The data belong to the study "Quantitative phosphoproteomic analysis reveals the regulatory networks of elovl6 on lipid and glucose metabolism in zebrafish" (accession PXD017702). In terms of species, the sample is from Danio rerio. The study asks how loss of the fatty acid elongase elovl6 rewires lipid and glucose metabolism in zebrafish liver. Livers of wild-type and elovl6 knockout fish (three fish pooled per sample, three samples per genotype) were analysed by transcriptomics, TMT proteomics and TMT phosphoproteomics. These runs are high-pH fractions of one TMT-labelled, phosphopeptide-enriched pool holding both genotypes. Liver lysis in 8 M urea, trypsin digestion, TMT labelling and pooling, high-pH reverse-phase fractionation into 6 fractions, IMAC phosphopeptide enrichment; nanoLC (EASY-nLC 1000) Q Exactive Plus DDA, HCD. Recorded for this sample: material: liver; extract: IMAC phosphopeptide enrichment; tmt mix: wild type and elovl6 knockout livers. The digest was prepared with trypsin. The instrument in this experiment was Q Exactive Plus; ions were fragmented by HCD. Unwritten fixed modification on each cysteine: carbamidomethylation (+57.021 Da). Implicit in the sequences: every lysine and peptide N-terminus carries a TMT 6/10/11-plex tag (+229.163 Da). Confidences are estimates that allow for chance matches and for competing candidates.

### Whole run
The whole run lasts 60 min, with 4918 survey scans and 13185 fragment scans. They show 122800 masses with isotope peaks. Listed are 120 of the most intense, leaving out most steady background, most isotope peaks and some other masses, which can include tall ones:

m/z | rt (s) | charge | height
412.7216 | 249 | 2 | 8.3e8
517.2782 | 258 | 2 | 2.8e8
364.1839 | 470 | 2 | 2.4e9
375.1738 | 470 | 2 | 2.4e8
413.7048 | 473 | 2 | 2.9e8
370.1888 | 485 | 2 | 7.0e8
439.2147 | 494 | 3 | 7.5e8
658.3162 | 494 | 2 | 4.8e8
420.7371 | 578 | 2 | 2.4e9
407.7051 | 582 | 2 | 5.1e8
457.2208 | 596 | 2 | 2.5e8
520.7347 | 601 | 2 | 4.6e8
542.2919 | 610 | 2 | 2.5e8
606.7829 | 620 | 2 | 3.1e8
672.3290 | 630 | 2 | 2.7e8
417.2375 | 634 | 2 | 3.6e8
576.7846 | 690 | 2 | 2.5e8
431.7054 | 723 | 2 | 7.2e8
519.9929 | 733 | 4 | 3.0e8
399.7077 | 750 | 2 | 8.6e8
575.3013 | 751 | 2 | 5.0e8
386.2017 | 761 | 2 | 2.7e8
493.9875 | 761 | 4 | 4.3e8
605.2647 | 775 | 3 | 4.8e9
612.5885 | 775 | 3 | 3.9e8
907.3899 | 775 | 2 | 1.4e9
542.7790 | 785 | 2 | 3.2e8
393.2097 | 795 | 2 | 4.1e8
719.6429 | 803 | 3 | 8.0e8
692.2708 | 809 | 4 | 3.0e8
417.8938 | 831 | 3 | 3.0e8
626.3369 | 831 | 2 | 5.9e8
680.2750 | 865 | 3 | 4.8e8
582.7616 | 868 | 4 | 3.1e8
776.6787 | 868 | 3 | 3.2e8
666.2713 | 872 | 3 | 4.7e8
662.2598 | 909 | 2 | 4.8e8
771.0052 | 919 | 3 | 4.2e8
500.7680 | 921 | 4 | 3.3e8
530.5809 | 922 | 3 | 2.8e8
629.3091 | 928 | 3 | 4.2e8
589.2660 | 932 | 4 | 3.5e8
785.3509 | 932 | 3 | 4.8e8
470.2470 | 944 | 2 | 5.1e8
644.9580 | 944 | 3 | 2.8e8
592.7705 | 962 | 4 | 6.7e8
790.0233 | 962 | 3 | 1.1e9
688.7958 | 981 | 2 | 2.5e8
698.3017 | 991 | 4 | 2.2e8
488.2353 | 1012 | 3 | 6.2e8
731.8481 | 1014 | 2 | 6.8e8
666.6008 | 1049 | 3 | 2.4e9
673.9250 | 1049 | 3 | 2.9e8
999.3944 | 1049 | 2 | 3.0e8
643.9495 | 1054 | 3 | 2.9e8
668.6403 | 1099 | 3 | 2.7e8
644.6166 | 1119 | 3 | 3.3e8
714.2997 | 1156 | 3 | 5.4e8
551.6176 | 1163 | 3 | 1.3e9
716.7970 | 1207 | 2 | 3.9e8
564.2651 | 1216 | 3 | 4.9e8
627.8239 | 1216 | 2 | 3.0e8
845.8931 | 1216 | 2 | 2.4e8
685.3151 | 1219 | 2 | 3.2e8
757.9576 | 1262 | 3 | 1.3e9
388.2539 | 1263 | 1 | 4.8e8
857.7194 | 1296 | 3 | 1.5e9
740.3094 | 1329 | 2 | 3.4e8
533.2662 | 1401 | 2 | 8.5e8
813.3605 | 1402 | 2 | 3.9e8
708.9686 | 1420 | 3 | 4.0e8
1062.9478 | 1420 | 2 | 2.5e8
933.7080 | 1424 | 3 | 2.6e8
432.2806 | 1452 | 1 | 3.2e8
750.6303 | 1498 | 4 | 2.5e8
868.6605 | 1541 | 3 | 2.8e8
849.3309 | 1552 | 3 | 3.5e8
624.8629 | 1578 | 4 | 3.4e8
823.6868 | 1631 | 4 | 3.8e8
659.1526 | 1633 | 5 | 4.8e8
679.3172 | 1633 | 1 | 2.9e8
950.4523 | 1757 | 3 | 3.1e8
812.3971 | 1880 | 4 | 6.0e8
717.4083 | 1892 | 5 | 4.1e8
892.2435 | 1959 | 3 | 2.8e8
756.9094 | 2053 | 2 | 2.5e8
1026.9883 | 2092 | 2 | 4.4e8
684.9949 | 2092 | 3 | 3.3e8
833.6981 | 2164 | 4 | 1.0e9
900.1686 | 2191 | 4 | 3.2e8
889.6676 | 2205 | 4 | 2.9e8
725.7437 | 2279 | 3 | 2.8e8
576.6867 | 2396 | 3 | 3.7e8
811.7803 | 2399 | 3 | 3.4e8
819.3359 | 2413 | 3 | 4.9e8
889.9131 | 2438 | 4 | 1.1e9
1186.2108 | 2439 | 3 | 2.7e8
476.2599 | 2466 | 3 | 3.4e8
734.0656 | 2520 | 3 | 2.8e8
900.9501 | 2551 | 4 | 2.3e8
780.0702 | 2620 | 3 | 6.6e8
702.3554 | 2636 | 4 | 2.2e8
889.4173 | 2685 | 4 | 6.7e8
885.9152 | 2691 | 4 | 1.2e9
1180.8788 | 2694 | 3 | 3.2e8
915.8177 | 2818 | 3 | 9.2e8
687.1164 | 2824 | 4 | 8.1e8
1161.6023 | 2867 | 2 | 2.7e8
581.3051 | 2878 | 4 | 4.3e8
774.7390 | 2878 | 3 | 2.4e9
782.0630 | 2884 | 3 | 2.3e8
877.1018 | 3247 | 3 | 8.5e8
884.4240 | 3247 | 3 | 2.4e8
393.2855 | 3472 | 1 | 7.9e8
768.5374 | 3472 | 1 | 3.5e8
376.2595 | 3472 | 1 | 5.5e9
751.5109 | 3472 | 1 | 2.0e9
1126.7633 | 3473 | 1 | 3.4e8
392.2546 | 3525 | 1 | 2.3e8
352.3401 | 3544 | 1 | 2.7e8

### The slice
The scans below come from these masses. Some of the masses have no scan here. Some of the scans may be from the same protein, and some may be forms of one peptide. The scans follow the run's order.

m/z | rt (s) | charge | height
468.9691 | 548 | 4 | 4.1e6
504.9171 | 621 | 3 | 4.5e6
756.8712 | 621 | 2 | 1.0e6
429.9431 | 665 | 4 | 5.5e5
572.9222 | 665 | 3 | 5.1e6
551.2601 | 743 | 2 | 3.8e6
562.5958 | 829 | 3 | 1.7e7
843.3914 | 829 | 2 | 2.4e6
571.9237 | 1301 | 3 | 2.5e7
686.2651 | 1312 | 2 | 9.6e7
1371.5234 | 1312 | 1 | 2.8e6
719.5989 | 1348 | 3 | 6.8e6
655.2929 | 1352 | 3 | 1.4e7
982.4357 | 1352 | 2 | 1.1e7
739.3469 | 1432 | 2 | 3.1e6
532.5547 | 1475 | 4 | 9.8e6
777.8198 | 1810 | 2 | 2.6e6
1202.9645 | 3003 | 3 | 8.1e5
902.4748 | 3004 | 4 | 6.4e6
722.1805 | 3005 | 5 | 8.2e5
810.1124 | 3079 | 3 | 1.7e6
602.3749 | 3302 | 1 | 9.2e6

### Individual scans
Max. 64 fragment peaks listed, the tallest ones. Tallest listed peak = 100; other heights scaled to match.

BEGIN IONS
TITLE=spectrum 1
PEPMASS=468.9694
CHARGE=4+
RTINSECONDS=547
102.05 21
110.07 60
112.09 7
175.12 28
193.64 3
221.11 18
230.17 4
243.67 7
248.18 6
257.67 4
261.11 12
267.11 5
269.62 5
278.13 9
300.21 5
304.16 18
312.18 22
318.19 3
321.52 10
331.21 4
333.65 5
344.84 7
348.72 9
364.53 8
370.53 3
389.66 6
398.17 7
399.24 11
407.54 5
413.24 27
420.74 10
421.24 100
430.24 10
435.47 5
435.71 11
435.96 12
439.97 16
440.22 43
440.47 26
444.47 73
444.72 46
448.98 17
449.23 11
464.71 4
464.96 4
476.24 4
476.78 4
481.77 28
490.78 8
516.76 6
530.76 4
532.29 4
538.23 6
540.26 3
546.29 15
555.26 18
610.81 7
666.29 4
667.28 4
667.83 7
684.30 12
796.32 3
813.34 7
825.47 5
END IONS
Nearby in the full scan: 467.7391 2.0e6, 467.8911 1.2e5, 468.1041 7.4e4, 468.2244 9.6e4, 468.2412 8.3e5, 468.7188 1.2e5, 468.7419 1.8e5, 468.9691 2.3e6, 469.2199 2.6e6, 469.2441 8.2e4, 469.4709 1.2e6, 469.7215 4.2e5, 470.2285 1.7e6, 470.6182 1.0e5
Putative IDs:
1) RQIS[Phospho]EHEENHER (0.99)
Fragment ions:
102.05	imm(E)
110.07	imm(H)
112.09	imm(R-NH3)
175.12	y_1
193.64	b_1++
221.11	y_3++
230.17	cleaved tag
257.67	b_2++
267.11	int EH
269.62	y_4-NH3++
278.13	y_4++
304.16	y_2
333.65	y_5-H2O++
348.72	b_4-H3PO4++
398.17	y_6-H2O++
413.24	b_5-H3PO4++
444.47	precursor-H3PO4++++
444.72	precursor-H3PO4++++ isotope
464.71	precursor-NH3++++
464.96	precursor-NH3++++ isotope
481.77	b_6-H3PO4++
530.76	b_6++
538.23	y_4-NH3
546.29	b_7-H3PO4++
555.26	y_4
610.81	b_8-H3PO4++
666.29	y_5-H2O
667.28	y_5-NH3
667.83	b_9-H3PO4++
684.30	y_5
796.32	y_6-NH3
813.34	y_6
825.47	b_5-H3PO4

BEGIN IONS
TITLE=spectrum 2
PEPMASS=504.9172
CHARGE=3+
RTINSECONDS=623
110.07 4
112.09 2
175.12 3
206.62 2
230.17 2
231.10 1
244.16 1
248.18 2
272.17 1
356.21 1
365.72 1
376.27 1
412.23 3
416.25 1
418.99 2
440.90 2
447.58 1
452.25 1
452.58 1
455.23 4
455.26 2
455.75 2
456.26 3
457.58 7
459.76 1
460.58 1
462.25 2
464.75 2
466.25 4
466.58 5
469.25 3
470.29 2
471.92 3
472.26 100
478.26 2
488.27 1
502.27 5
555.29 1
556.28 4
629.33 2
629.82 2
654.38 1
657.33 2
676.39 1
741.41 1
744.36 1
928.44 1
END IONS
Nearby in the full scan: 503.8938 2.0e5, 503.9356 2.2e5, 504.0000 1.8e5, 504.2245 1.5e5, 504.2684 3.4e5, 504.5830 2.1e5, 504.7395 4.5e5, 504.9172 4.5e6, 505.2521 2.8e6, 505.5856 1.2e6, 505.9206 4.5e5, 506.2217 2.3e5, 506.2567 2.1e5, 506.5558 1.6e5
Putative IDs:
1) RTPSSTSGPAS[Phospho]R (0.98)
Fragment ions:
112.09	imm(R-NH3)
175.12	y_1
206.62	y_4-H3PO4++
244.16	b_2++
412.23	y_4-H3PO4
464.75	b_7-H2O++
469.25	y_5-H3PO4
470.29	b_2-NH3
472.26	precursor-H3PO4+++
502.27	b_8++
556.28	y_6-H3PO4
654.38	b_4-NH3
657.33	y_7-H3PO4
741.41	b_5-NH3
744.36	y_8-H3PO4
928.44	y_10-H3PO4

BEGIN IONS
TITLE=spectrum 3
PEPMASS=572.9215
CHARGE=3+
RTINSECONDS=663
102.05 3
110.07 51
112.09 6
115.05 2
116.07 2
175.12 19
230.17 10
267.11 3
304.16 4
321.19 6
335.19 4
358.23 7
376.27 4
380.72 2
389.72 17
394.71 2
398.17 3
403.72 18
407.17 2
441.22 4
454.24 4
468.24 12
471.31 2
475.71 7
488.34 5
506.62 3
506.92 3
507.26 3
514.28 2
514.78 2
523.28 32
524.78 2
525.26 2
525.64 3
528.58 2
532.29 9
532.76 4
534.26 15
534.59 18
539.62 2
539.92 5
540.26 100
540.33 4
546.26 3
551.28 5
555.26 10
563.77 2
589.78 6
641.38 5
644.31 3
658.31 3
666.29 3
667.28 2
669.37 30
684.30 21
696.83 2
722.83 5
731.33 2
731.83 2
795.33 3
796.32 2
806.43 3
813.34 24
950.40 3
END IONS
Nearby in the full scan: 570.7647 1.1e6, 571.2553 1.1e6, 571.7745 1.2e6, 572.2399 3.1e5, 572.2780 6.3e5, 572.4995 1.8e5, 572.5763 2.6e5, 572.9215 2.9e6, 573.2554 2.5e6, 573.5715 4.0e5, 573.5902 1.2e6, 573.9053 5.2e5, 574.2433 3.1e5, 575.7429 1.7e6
Against scan 1, the neutral mass is about 156.11 Da lighter. Shared peaks include scan 1's y_1, y_2, y_4, y_5 and y_6.
Putative IDs:
1) QIS[Phospho]EHEENHER (0.99)
Fragment ions:
102.05	imm(E)
110.07	imm(H)
112.09	imm(R-NH3)
175.12	y_1
230.17	cleaved tag
267.11	int EH
304.16	y_2
358.23	b_1
398.17	y_6-H2O++
403.72	b_5-H3PO4++
407.17	y_6++
441.22	y_3
468.24	b_6-H3PO4++
471.31	b_2
475.71	y_7++
532.76	b_7-H3PO4++
540.26	precursor-H3PO4+++
540.33	b_3-H3PO4
555.26	y_4
589.78	b_8-H3PO4++
658.31	b_9-H3PO4++
666.29	y_5-H2O
667.28	y_5-NH3
669.37	b_4-H3PO4
684.30	y_5
722.83	b_10-H3PO4++
795.33	y_6-H2O
796.32	y_6-NH3
806.43	b_5-H3PO4
813.34	y_6
950.40	y_7

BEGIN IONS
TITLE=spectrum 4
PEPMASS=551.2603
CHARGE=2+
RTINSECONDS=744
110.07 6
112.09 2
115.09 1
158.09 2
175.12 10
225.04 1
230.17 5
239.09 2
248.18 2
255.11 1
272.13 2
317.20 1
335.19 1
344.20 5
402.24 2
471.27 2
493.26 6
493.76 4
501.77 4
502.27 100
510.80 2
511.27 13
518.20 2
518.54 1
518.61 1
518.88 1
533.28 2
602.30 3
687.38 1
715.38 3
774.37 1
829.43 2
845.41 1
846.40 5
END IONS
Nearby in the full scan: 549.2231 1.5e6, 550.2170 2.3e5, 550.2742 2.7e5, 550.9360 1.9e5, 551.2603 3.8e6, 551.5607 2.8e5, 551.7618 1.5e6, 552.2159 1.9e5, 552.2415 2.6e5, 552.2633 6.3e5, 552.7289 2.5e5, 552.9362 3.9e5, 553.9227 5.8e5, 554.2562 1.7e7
Putative IDs:
1) SSES[Phospho]INR (0.98)
Fragment ions:
112.09	imm(R-NH3)
158.09	y_1-NH3
175.12	y_1
230.17	cleaved tag
272.13	y_2-NH3
317.20	b_1
402.24	y_3
471.27	y_4-H3PO4
502.27	precursor-H3PO4++
533.28	b_3
602.30	b_4-H3PO4
715.38	b_5-H3PO4
829.43	b_6-H3PO4

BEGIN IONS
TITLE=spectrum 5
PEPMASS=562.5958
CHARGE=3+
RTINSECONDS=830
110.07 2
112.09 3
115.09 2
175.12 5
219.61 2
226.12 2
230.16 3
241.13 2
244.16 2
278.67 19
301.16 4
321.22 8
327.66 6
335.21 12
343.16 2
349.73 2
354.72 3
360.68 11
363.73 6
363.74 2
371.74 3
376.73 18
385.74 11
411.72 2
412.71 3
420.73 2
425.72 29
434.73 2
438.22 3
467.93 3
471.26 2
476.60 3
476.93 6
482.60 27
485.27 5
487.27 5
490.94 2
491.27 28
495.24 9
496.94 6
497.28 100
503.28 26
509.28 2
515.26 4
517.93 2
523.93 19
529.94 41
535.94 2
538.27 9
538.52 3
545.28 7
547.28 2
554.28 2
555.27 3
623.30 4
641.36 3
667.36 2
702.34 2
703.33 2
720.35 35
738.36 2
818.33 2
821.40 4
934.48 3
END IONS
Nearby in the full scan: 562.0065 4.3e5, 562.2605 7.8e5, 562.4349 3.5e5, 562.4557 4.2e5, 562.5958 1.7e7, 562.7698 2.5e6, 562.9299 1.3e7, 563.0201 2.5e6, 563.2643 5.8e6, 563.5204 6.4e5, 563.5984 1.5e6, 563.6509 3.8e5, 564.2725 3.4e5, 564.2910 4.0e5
Putative IDs:
1) RTS[Phospho]LTPQGHGS[Phospho]R (0.95)
2) RT[Phospho]SLTPQGHGS[Phospho]R (0.05)
Too few site-determining ions to place the modification firmly.
Fragment ions (top candidate):
110.07	imm(H)
112.09	imm(R-NH3)
175.12	y_1
219.61	y_4-H3PO4++
244.16	b_2++
278.67	b_3-H3PO4++
301.16	y_3-H3PO4
327.66	b_3++
335.21	b_4-H3PO4++
360.68	y_7-H3PO4++
385.74	b_5-H3PO4++
425.72	b_5-H2O++
434.73	b_5++
438.22	y_4-H3PO4
495.24	y_5-H3PO4
529.94	precursor-H3PO4+++
538.27	b_7-H2O++
547.28	b_7++
623.30	y_6-H3PO4
720.35	y_7-H3PO4
818.33	y_7
821.40	y_8-H3PO4
934.48	y_9-H3PO4

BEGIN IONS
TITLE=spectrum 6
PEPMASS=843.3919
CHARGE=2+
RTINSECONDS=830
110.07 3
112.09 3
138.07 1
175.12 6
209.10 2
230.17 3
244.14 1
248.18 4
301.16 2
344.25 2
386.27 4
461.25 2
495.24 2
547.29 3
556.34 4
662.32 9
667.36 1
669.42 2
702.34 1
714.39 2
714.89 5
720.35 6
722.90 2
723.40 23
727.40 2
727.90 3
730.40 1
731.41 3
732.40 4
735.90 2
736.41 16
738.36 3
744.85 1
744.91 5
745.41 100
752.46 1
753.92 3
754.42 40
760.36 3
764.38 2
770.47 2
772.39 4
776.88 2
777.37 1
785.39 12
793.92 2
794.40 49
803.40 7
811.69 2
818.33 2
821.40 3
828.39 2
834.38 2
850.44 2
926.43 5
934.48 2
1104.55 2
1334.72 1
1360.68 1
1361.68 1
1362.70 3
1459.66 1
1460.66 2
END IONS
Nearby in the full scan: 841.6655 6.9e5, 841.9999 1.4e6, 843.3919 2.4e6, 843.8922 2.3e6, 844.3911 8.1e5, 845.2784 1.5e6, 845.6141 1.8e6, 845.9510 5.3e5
The same neutral mass as scan 5, in a different charge state and at about the same time. Shared peaks include scan 5's b_7++, y_1 and y_7.
Putative IDs:
1) RTS[Phospho]LTPQGHGS[Phospho]R (0.70)
2) RT[Phospho]SLTPQGHGS[Phospho]R (0.30)
Too few site-determining ions to place the modification firmly.
Fragment ions (top candidate):
110.07	imm(H)
112.09	imm(R-NH3)
175.12	y_1
230.17	cleaved tag
244.14	y_2-H3PO4
301.16	y_3-H3PO4
386.27	b_1
495.24	y_5-H3PO4
547.29	b_7++
556.34	b_3-H3PO4
669.42	b_4-H3PO4
720.35	y_7-H3PO4
770.47	b_5-H3PO4
794.40	precursor-H3PO4++
818.33	y_7
821.40	y_8-H3PO4
834.38	precursor-H2O++
850.44	b_5-H2O
934.48	y_9-H3PO4

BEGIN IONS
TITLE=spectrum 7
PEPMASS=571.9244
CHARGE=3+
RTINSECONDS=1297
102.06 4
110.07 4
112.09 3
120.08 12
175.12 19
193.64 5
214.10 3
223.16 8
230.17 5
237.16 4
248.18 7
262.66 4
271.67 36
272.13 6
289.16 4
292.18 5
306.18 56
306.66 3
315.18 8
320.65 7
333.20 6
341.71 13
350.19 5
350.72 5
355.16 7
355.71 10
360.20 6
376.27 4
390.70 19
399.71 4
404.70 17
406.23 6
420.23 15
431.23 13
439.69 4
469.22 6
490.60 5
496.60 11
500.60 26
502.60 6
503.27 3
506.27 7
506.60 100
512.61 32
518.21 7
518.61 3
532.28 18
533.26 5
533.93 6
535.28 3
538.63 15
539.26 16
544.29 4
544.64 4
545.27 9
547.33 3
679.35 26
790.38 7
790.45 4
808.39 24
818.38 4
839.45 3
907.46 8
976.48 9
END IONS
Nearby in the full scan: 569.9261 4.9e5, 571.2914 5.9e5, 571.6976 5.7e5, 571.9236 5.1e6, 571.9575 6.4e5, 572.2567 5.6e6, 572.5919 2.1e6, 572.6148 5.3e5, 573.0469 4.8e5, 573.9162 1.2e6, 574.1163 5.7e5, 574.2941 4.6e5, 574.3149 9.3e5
Putative IDs:
1) RSS[Phospho]S[Phospho]VEFTAANR (0.95)
2) RS[Phospho]SS[Phospho]VEFTAANR (0.05)
Too few site-determining ions to place the modification firmly.
Fragment ions (top candidate):
102.06	imm(E)
112.09	imm(R-NH3)
120.08	imm(F)
175.12	y_1
193.64	b_1++
230.17	cleaved tag
237.16	b_2++
271.67	b_3-H3PO4++
272.13	y_2-NH3
289.16	y_2
320.65	b_3++
355.16	b_4-H3PO4++
360.20	y_3
404.70	y_7++
431.23	y_4
469.22	b_6-H3PO4++
518.21	b_6++
532.28	y_5
539.26	precursor-H3PO4+++
679.35	y_6
790.38	y_7-H2O
808.39	y_7
907.46	y_8
976.48	y_9-H3PO4

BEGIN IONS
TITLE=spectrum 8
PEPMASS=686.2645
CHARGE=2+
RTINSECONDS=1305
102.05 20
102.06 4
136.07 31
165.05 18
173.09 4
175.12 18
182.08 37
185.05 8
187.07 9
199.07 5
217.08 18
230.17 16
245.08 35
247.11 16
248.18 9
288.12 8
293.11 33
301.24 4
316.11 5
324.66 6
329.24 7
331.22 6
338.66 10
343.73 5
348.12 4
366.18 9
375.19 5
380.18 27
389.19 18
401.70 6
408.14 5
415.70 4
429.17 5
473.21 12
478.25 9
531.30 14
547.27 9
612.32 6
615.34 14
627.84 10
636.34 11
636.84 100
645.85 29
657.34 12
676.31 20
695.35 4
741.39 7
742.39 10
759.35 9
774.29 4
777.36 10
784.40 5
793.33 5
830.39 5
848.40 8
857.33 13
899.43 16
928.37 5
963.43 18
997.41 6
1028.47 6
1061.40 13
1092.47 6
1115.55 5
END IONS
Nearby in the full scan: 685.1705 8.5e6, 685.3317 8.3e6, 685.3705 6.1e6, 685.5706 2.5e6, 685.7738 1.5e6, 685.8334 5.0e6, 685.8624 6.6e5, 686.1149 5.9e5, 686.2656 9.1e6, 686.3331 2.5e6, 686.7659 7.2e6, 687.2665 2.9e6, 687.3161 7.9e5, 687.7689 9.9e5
Putative IDs:
1) TM[Oxidation]S[Phospho]ETADEY (0.99)
Fragment ions:
102.05	imm(E)
136.07	imm(Y)
182.08	y_1
230.17	cleaved tag
288.12	int TAD
293.11	y_2-H2O
316.11	int ADE
331.22	b_1
408.14	y_3-H2O
478.25	b_2
547.27	b_3-H3PO4
676.31	b_4-H3PO4
774.29	b_4
777.36	b_5-H3PO4
848.40	b_6-H3PO4
857.33	b_5-H2O
928.37	b_6-H2O
963.43	b_7-H3PO4
997.41	b_7-CH4SO
1061.40	b_7
1092.47	b_8-H3PO4

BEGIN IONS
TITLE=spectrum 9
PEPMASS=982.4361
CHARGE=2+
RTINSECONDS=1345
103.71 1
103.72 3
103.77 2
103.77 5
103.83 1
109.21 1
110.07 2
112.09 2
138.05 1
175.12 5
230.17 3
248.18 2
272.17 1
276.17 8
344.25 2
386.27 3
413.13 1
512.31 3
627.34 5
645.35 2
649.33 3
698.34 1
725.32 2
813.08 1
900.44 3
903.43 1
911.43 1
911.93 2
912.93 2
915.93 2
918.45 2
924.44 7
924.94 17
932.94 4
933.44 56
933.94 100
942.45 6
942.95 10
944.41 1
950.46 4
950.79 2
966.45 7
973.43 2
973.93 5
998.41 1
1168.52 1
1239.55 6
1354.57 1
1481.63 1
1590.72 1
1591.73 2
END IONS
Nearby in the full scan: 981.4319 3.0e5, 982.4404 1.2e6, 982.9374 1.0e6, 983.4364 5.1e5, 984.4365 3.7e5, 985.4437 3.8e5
Putative IDs:
1) RGS[Phospho]DASDTSELMETR (0.99)
Fragment ions:
112.09	imm(R-NH3)
175.12	y_1
230.17	cleaved tag
276.17	y_2
386.27	b_1
512.31	b_3-H3PO4
627.34	b_4-H3PO4
649.33	y_5
725.32	b_4
900.44	b_7-H3PO4
933.44	precursor-H3PO4++
933.94	precursor-H3PO4++ isotope
966.45	y_8
973.43	precursor-H2O++
973.93	precursor-NH3++
998.41	b_7
1168.52	y_10
1239.55	y_11
1354.57	y_12
1590.72	b_13-H3PO4
1591.73	b_13-H3PO4 isotope

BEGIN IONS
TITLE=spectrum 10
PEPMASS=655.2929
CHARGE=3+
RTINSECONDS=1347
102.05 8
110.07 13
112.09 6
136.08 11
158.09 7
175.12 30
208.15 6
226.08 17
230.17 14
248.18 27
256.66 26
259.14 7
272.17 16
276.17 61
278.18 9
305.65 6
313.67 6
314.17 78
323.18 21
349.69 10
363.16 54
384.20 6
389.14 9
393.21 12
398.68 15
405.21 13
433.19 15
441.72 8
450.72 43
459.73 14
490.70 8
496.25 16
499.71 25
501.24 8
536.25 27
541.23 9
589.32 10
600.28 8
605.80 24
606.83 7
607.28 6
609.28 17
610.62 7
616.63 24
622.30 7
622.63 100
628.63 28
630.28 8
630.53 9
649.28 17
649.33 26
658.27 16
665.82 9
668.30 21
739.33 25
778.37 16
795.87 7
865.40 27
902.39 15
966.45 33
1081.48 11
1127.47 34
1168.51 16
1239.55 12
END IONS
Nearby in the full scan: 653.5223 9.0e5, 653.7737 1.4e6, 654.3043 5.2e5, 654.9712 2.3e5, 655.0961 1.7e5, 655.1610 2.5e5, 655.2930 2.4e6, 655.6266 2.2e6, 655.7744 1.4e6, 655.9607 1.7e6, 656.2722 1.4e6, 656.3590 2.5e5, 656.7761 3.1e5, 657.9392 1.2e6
The same neutral mass as scan 9, at another charge and at about the same time. Recurring here: scan 9's y_1, y_2, y_5, y_8, y_10 and y_11.
Putative IDs:
1) RGS[Phospho]DASDTSELMETR (0.99)
Fragment ions:
102.05	imm(E)
112.09	imm(R-NH3)
158.09	y_1-NH3
175.12	y_1
230.17	cleaved tag
256.66	b_3-H3PO4++
259.14	y_2-NH3
276.17	y_2
305.65	b_3++
314.17	b_4-H3PO4++
349.69	b_5-H3PO4++
363.16	b_4++
393.21	b_6-H3PO4++
398.68	b_5++
405.21	y_3
433.19	b_6-H2O++
450.72	b_7-H3PO4++
490.70	b_7-H2O++
499.71	b_7++
501.24	b_8-H3PO4++
536.25	y_4
541.23	b_8-H2O++
609.28	b_10-H3PO4++
622.63	precursor-H3PO4+++
649.33	y_5
658.27	b_10++
665.82	b_11-H3PO4++
778.37	y_6
795.87	b_13-H3PO4++
865.40	y_7
966.45	y_8
1081.48	y_9
1168.51	y_10
1239.55	y_11

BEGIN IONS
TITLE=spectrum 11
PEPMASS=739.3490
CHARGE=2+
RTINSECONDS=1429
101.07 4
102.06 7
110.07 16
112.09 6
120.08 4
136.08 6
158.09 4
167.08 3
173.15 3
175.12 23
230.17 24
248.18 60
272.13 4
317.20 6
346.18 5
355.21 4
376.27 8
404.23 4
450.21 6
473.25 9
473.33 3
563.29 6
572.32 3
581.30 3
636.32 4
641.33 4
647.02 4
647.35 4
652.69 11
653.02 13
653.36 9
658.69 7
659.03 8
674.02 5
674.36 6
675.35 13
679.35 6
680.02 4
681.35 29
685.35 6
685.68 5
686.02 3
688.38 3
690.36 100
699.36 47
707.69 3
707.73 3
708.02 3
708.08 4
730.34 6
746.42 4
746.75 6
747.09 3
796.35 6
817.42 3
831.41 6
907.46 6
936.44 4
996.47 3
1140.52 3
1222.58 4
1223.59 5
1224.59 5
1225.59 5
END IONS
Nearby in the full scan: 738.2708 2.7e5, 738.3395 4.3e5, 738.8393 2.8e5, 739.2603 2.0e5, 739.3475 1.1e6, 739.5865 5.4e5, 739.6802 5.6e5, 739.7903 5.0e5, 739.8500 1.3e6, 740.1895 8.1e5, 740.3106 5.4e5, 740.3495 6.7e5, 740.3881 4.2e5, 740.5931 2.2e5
Against scan 7, the neutral mass is about 236.07 Da lighter. The peaks in common include scan 7's y_1, y_6 and y_8.
Putative IDs:
1) SSS[Phospho]VEFTAANR (0.98)
Fragment ions:
102.06	imm(E)
112.09	imm(R-NH3)
120.08	imm(F)
158.09	y_1-NH3
175.12	y_1
230.17	cleaved tag
272.13	y_2-NH3
317.20	b_1
404.23	b_2
473.25	b_3-H3PO4
572.32	b_4-H3PO4
679.35	y_6
690.36	precursor-H3PO4++
730.34	precursor-H2O++
907.46	y_8

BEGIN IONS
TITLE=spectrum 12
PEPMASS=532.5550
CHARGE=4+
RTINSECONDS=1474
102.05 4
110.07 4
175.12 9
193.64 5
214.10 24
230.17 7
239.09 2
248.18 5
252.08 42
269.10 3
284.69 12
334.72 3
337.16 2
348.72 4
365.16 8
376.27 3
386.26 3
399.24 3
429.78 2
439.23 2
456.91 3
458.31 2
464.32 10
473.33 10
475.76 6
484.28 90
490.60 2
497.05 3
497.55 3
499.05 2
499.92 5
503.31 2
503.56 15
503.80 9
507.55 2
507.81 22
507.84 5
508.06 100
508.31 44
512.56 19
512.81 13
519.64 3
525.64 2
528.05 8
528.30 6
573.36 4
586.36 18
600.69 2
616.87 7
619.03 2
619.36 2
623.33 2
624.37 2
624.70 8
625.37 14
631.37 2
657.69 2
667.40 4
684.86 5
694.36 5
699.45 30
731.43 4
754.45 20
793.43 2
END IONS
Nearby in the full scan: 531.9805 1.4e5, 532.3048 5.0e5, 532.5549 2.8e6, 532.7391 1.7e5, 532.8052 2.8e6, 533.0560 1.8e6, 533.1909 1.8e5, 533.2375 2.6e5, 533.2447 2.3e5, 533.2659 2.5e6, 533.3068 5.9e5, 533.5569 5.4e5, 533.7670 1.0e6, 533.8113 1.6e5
Putative IDs:
1) RIS[Phospho]QTSMSPKPK (0.99)
Fragment ions:
193.64	b_1++
230.17	cleaved tag
284.69	b_3-H3PO4++
348.72	b_4-H3PO4++
376.27	y_1
399.24	b_5-H3PO4++
439.23	b_5-H2O++
464.32	y_4++
473.33	y_2
507.84	y_5++
508.06	precursor-H3PO4++++
508.31	precursor-H3PO4++++ isotope
528.05	precursor-H2O++++
528.30	precursor-NH3++++
573.36	y_6++
616.87	y_7++
667.40	y_8++
731.43	y_9++

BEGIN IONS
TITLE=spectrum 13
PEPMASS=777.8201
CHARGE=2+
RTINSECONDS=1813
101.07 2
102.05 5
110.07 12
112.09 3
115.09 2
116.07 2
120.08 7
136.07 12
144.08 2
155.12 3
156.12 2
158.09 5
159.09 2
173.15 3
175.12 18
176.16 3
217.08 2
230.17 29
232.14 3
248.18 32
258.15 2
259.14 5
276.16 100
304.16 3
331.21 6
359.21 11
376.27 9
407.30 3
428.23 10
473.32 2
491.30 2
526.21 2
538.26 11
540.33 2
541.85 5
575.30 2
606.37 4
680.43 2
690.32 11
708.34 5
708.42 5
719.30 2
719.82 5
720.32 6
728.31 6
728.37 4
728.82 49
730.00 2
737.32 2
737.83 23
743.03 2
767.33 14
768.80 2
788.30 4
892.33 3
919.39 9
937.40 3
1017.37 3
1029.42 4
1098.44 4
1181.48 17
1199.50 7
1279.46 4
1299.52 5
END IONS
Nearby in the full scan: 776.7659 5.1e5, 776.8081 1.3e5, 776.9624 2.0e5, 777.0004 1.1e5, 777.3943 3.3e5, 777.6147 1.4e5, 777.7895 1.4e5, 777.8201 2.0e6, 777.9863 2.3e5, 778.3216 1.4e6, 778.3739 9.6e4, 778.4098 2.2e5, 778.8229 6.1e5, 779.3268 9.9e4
Putative IDs:
1) ES[Phospho]FDGGDFDTR (0.99)
Fragment ions:
102.05	imm(E)
112.09	imm(R-NH3)
120.08	imm(F)
158.09	y_1-NH3
175.12	y_1
217.08	int DT
230.17	cleaved tag
258.15	y_2-H2O
259.14	y_2-NH3
276.16	y_2
331.21	a_1
359.21	b_1
428.23	b_2-H3PO4
526.21	b_2
538.26	y_4
575.30	b_3-H3PO4
690.32	b_4-H3PO4
728.82	precursor-H3PO4++
767.33	y_7
768.80	precursor-H2O++
788.30	b_4
919.39	b_7-H3PO4
1017.37	b_7
1029.42	y_9
1098.44	y_10-H3PO4
1181.48	b_9-H3PO4
1279.46	b_9

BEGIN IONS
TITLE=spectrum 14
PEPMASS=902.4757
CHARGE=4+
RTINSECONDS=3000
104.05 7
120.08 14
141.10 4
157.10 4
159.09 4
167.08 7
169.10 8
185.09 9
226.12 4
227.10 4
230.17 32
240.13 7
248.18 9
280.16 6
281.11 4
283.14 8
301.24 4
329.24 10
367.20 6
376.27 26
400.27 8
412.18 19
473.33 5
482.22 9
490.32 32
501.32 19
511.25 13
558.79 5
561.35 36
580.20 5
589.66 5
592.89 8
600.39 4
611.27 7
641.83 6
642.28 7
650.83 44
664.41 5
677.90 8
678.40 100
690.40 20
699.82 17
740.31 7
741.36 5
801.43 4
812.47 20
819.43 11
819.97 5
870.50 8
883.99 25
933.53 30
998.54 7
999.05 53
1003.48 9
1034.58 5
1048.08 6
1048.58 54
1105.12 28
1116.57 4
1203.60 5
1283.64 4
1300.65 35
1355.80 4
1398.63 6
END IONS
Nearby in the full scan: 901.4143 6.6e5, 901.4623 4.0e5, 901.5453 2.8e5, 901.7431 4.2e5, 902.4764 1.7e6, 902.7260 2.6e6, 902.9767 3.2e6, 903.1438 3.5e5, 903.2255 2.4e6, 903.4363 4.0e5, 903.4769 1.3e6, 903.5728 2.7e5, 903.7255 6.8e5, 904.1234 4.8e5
Putative IDs:
1) VATPVDWKPGQEVMVIPSLS[Phospho]DEEANK (0.98)
Fragment ions:
104.05	imm(M)
157.10	int PS-CO
159.09	imm(W)
167.08	int PS-H2O
185.09	int PS
230.17	cleaved tag
283.14	int PGQ
301.24	a_1
329.24	b_1
376.27	y_1
400.27	b_2
412.18	int PGQE
473.33	a_3
490.32	y_2
501.32	b_3
511.25	int PGQEV
558.79	y_8-H3PO4++
561.35	y_3
580.20	int PSLS[Phospho]D
650.83	y_10-H3PO4++
678.40	b_8++
690.40	y_4
699.82	y_10++
801.43	y_5-H2O
812.47	b_6
819.43	y_5
883.99	b_12++
933.53	b_13++
998.54	b_7
999.05	b_14++
1003.48	y_7-H3PO4
1048.58	b_15++
1105.12	b_16++
1116.57	y_8-H3PO4
1203.60	y_9-H3PO4
1300.65	y_10-H3PO4
1355.80	b_8
1398.63	y_10

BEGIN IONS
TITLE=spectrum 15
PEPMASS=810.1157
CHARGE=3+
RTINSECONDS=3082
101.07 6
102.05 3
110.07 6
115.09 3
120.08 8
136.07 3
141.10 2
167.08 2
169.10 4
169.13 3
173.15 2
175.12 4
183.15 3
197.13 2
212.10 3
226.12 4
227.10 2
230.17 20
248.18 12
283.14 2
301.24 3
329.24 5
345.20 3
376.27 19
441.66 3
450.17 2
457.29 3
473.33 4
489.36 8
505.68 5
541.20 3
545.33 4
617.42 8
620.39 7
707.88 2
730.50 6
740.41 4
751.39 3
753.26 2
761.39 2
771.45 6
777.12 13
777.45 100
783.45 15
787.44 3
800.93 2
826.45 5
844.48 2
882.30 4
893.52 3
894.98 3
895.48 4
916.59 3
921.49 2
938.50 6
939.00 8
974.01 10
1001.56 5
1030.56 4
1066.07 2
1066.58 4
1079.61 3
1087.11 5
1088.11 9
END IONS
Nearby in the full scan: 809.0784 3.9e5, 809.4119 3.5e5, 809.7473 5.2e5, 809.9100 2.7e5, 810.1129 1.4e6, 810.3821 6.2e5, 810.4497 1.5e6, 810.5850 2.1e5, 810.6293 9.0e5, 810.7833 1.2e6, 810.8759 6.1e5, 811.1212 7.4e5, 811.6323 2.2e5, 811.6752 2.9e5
Putative IDs:
1) VFS[Phospho]VLREENESVLQLK (0.99)
Fragment ions:
101.07	imm(Q)
102.05	imm(E)
120.08	imm(F)
230.17	cleaved tag
301.24	a_1
329.24	b_1
376.27	y_1
457.29	b_6-H3PO4++
489.36	y_2
545.33	b_3-H3PO4
617.42	y_3
707.88	b_10-H3PO4++
730.50	y_4
751.39	b_11-H3PO4++
777.45	precursor-H3PO4+++
787.44	y_11++
800.93	b_12-H3PO4++
893.52	y_13++
916.59	y_6
921.49	b_14-H3PO4++
1001.56	y_15-H3PO4++

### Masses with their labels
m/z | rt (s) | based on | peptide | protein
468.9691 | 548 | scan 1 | RQIS[Phospho]EHEENHER | nedd4a
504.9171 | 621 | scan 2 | RTPSSTSGPAS[Phospho]R | macf1a
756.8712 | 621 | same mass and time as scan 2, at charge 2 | RTPSSTSGPAS[Phospho]R | macf1a
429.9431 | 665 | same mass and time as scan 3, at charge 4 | QIS[Phospho]EHEENHER | nedd4a
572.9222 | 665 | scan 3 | QIS[Phospho]EHEENHER | nedd4a
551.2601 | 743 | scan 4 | SSES[Phospho]INR | eps15l1b
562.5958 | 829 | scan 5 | RTS[Phospho]LTPQGHGS[Phospho]R (site uncertain) | nedd4a
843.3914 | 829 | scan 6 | RTS[Phospho]LTPQGHGS[Phospho]R (site uncertain) | nedd4a
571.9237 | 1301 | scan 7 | RSS[Phospho]S[Phospho]VEFTAANR (site uncertain) | si:ch73-252i11.1
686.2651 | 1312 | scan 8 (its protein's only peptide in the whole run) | TM[Oxidation]S[Phospho]ETADEY | cbsa (rests on one peptide)
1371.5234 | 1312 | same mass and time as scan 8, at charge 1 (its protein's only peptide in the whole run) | TM[Oxidation]S[Phospho]ETADEY | cbsa (rests on one peptide)
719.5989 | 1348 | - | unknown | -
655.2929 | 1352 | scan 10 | RGS[Phospho]DASDTSELMETR | macf1a
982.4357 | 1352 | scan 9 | RGS[Phospho]DASDTSELMETR | macf1a
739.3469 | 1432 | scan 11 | SSS[Phospho]VEFTAANR | si:ch73-252i11.1
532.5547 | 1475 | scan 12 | RIS[Phospho]QTSMSPKPK | eps15l1b
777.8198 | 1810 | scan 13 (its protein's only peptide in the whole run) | ES[Phospho]FDGGDFDTR | ilf3a (rests on one peptide)
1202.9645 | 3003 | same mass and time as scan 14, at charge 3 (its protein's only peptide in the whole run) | VATPVDWKPGQEVMVIPSLS[Phospho]DEEANK | prdx6 (rests on one peptide)
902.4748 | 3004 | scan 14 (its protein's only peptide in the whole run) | VATPVDWKPGQEVMVIPSLS[Phospho]DEEANK | prdx6 (rests on one peptide)
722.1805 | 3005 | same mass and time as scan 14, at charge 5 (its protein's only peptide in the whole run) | VATPVDWKPGQEVMVIPSLS[Phospho]DEEANK | prdx6 (rests on one peptide)
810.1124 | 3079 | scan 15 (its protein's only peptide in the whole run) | VFS[Phospho]VLREENESVLQLK | ppp3ccb (rests on one peptide)
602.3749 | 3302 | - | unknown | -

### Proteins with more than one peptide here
- Scans 1, 3, 5 and 6: 3 peptides of E3 ubiquitin-protein ligase NEDD4 isoform X1 (nedd4a, A0AC58HW90). These scans cover residues 576-587 and 639-650 of its 1236 residues.
- Scans 2, 9 and 10: 2 peptides of Microtubule-actin cross-linking factor 1 isoform X1 (macf1a, A0AB32T8N6). These scans cover residues 8177-8188 and 8201-8215 of its 8252 residues.
- Scans 4 and 12: 2 peptides of Epidermal growth factor receptor substrate 15-like 1 isoform X1 (eps15l1b, A0AC58I0W2). These scans cover residues 718-729 and 760-766 of its 881 residues.
- Scans 7 and 11: 2 peptides of Uncharacterized protein LOC553517 (si:ch73-252i11.1, A0A8M1P914). These scans cover residues 238-249 of its 780 residues.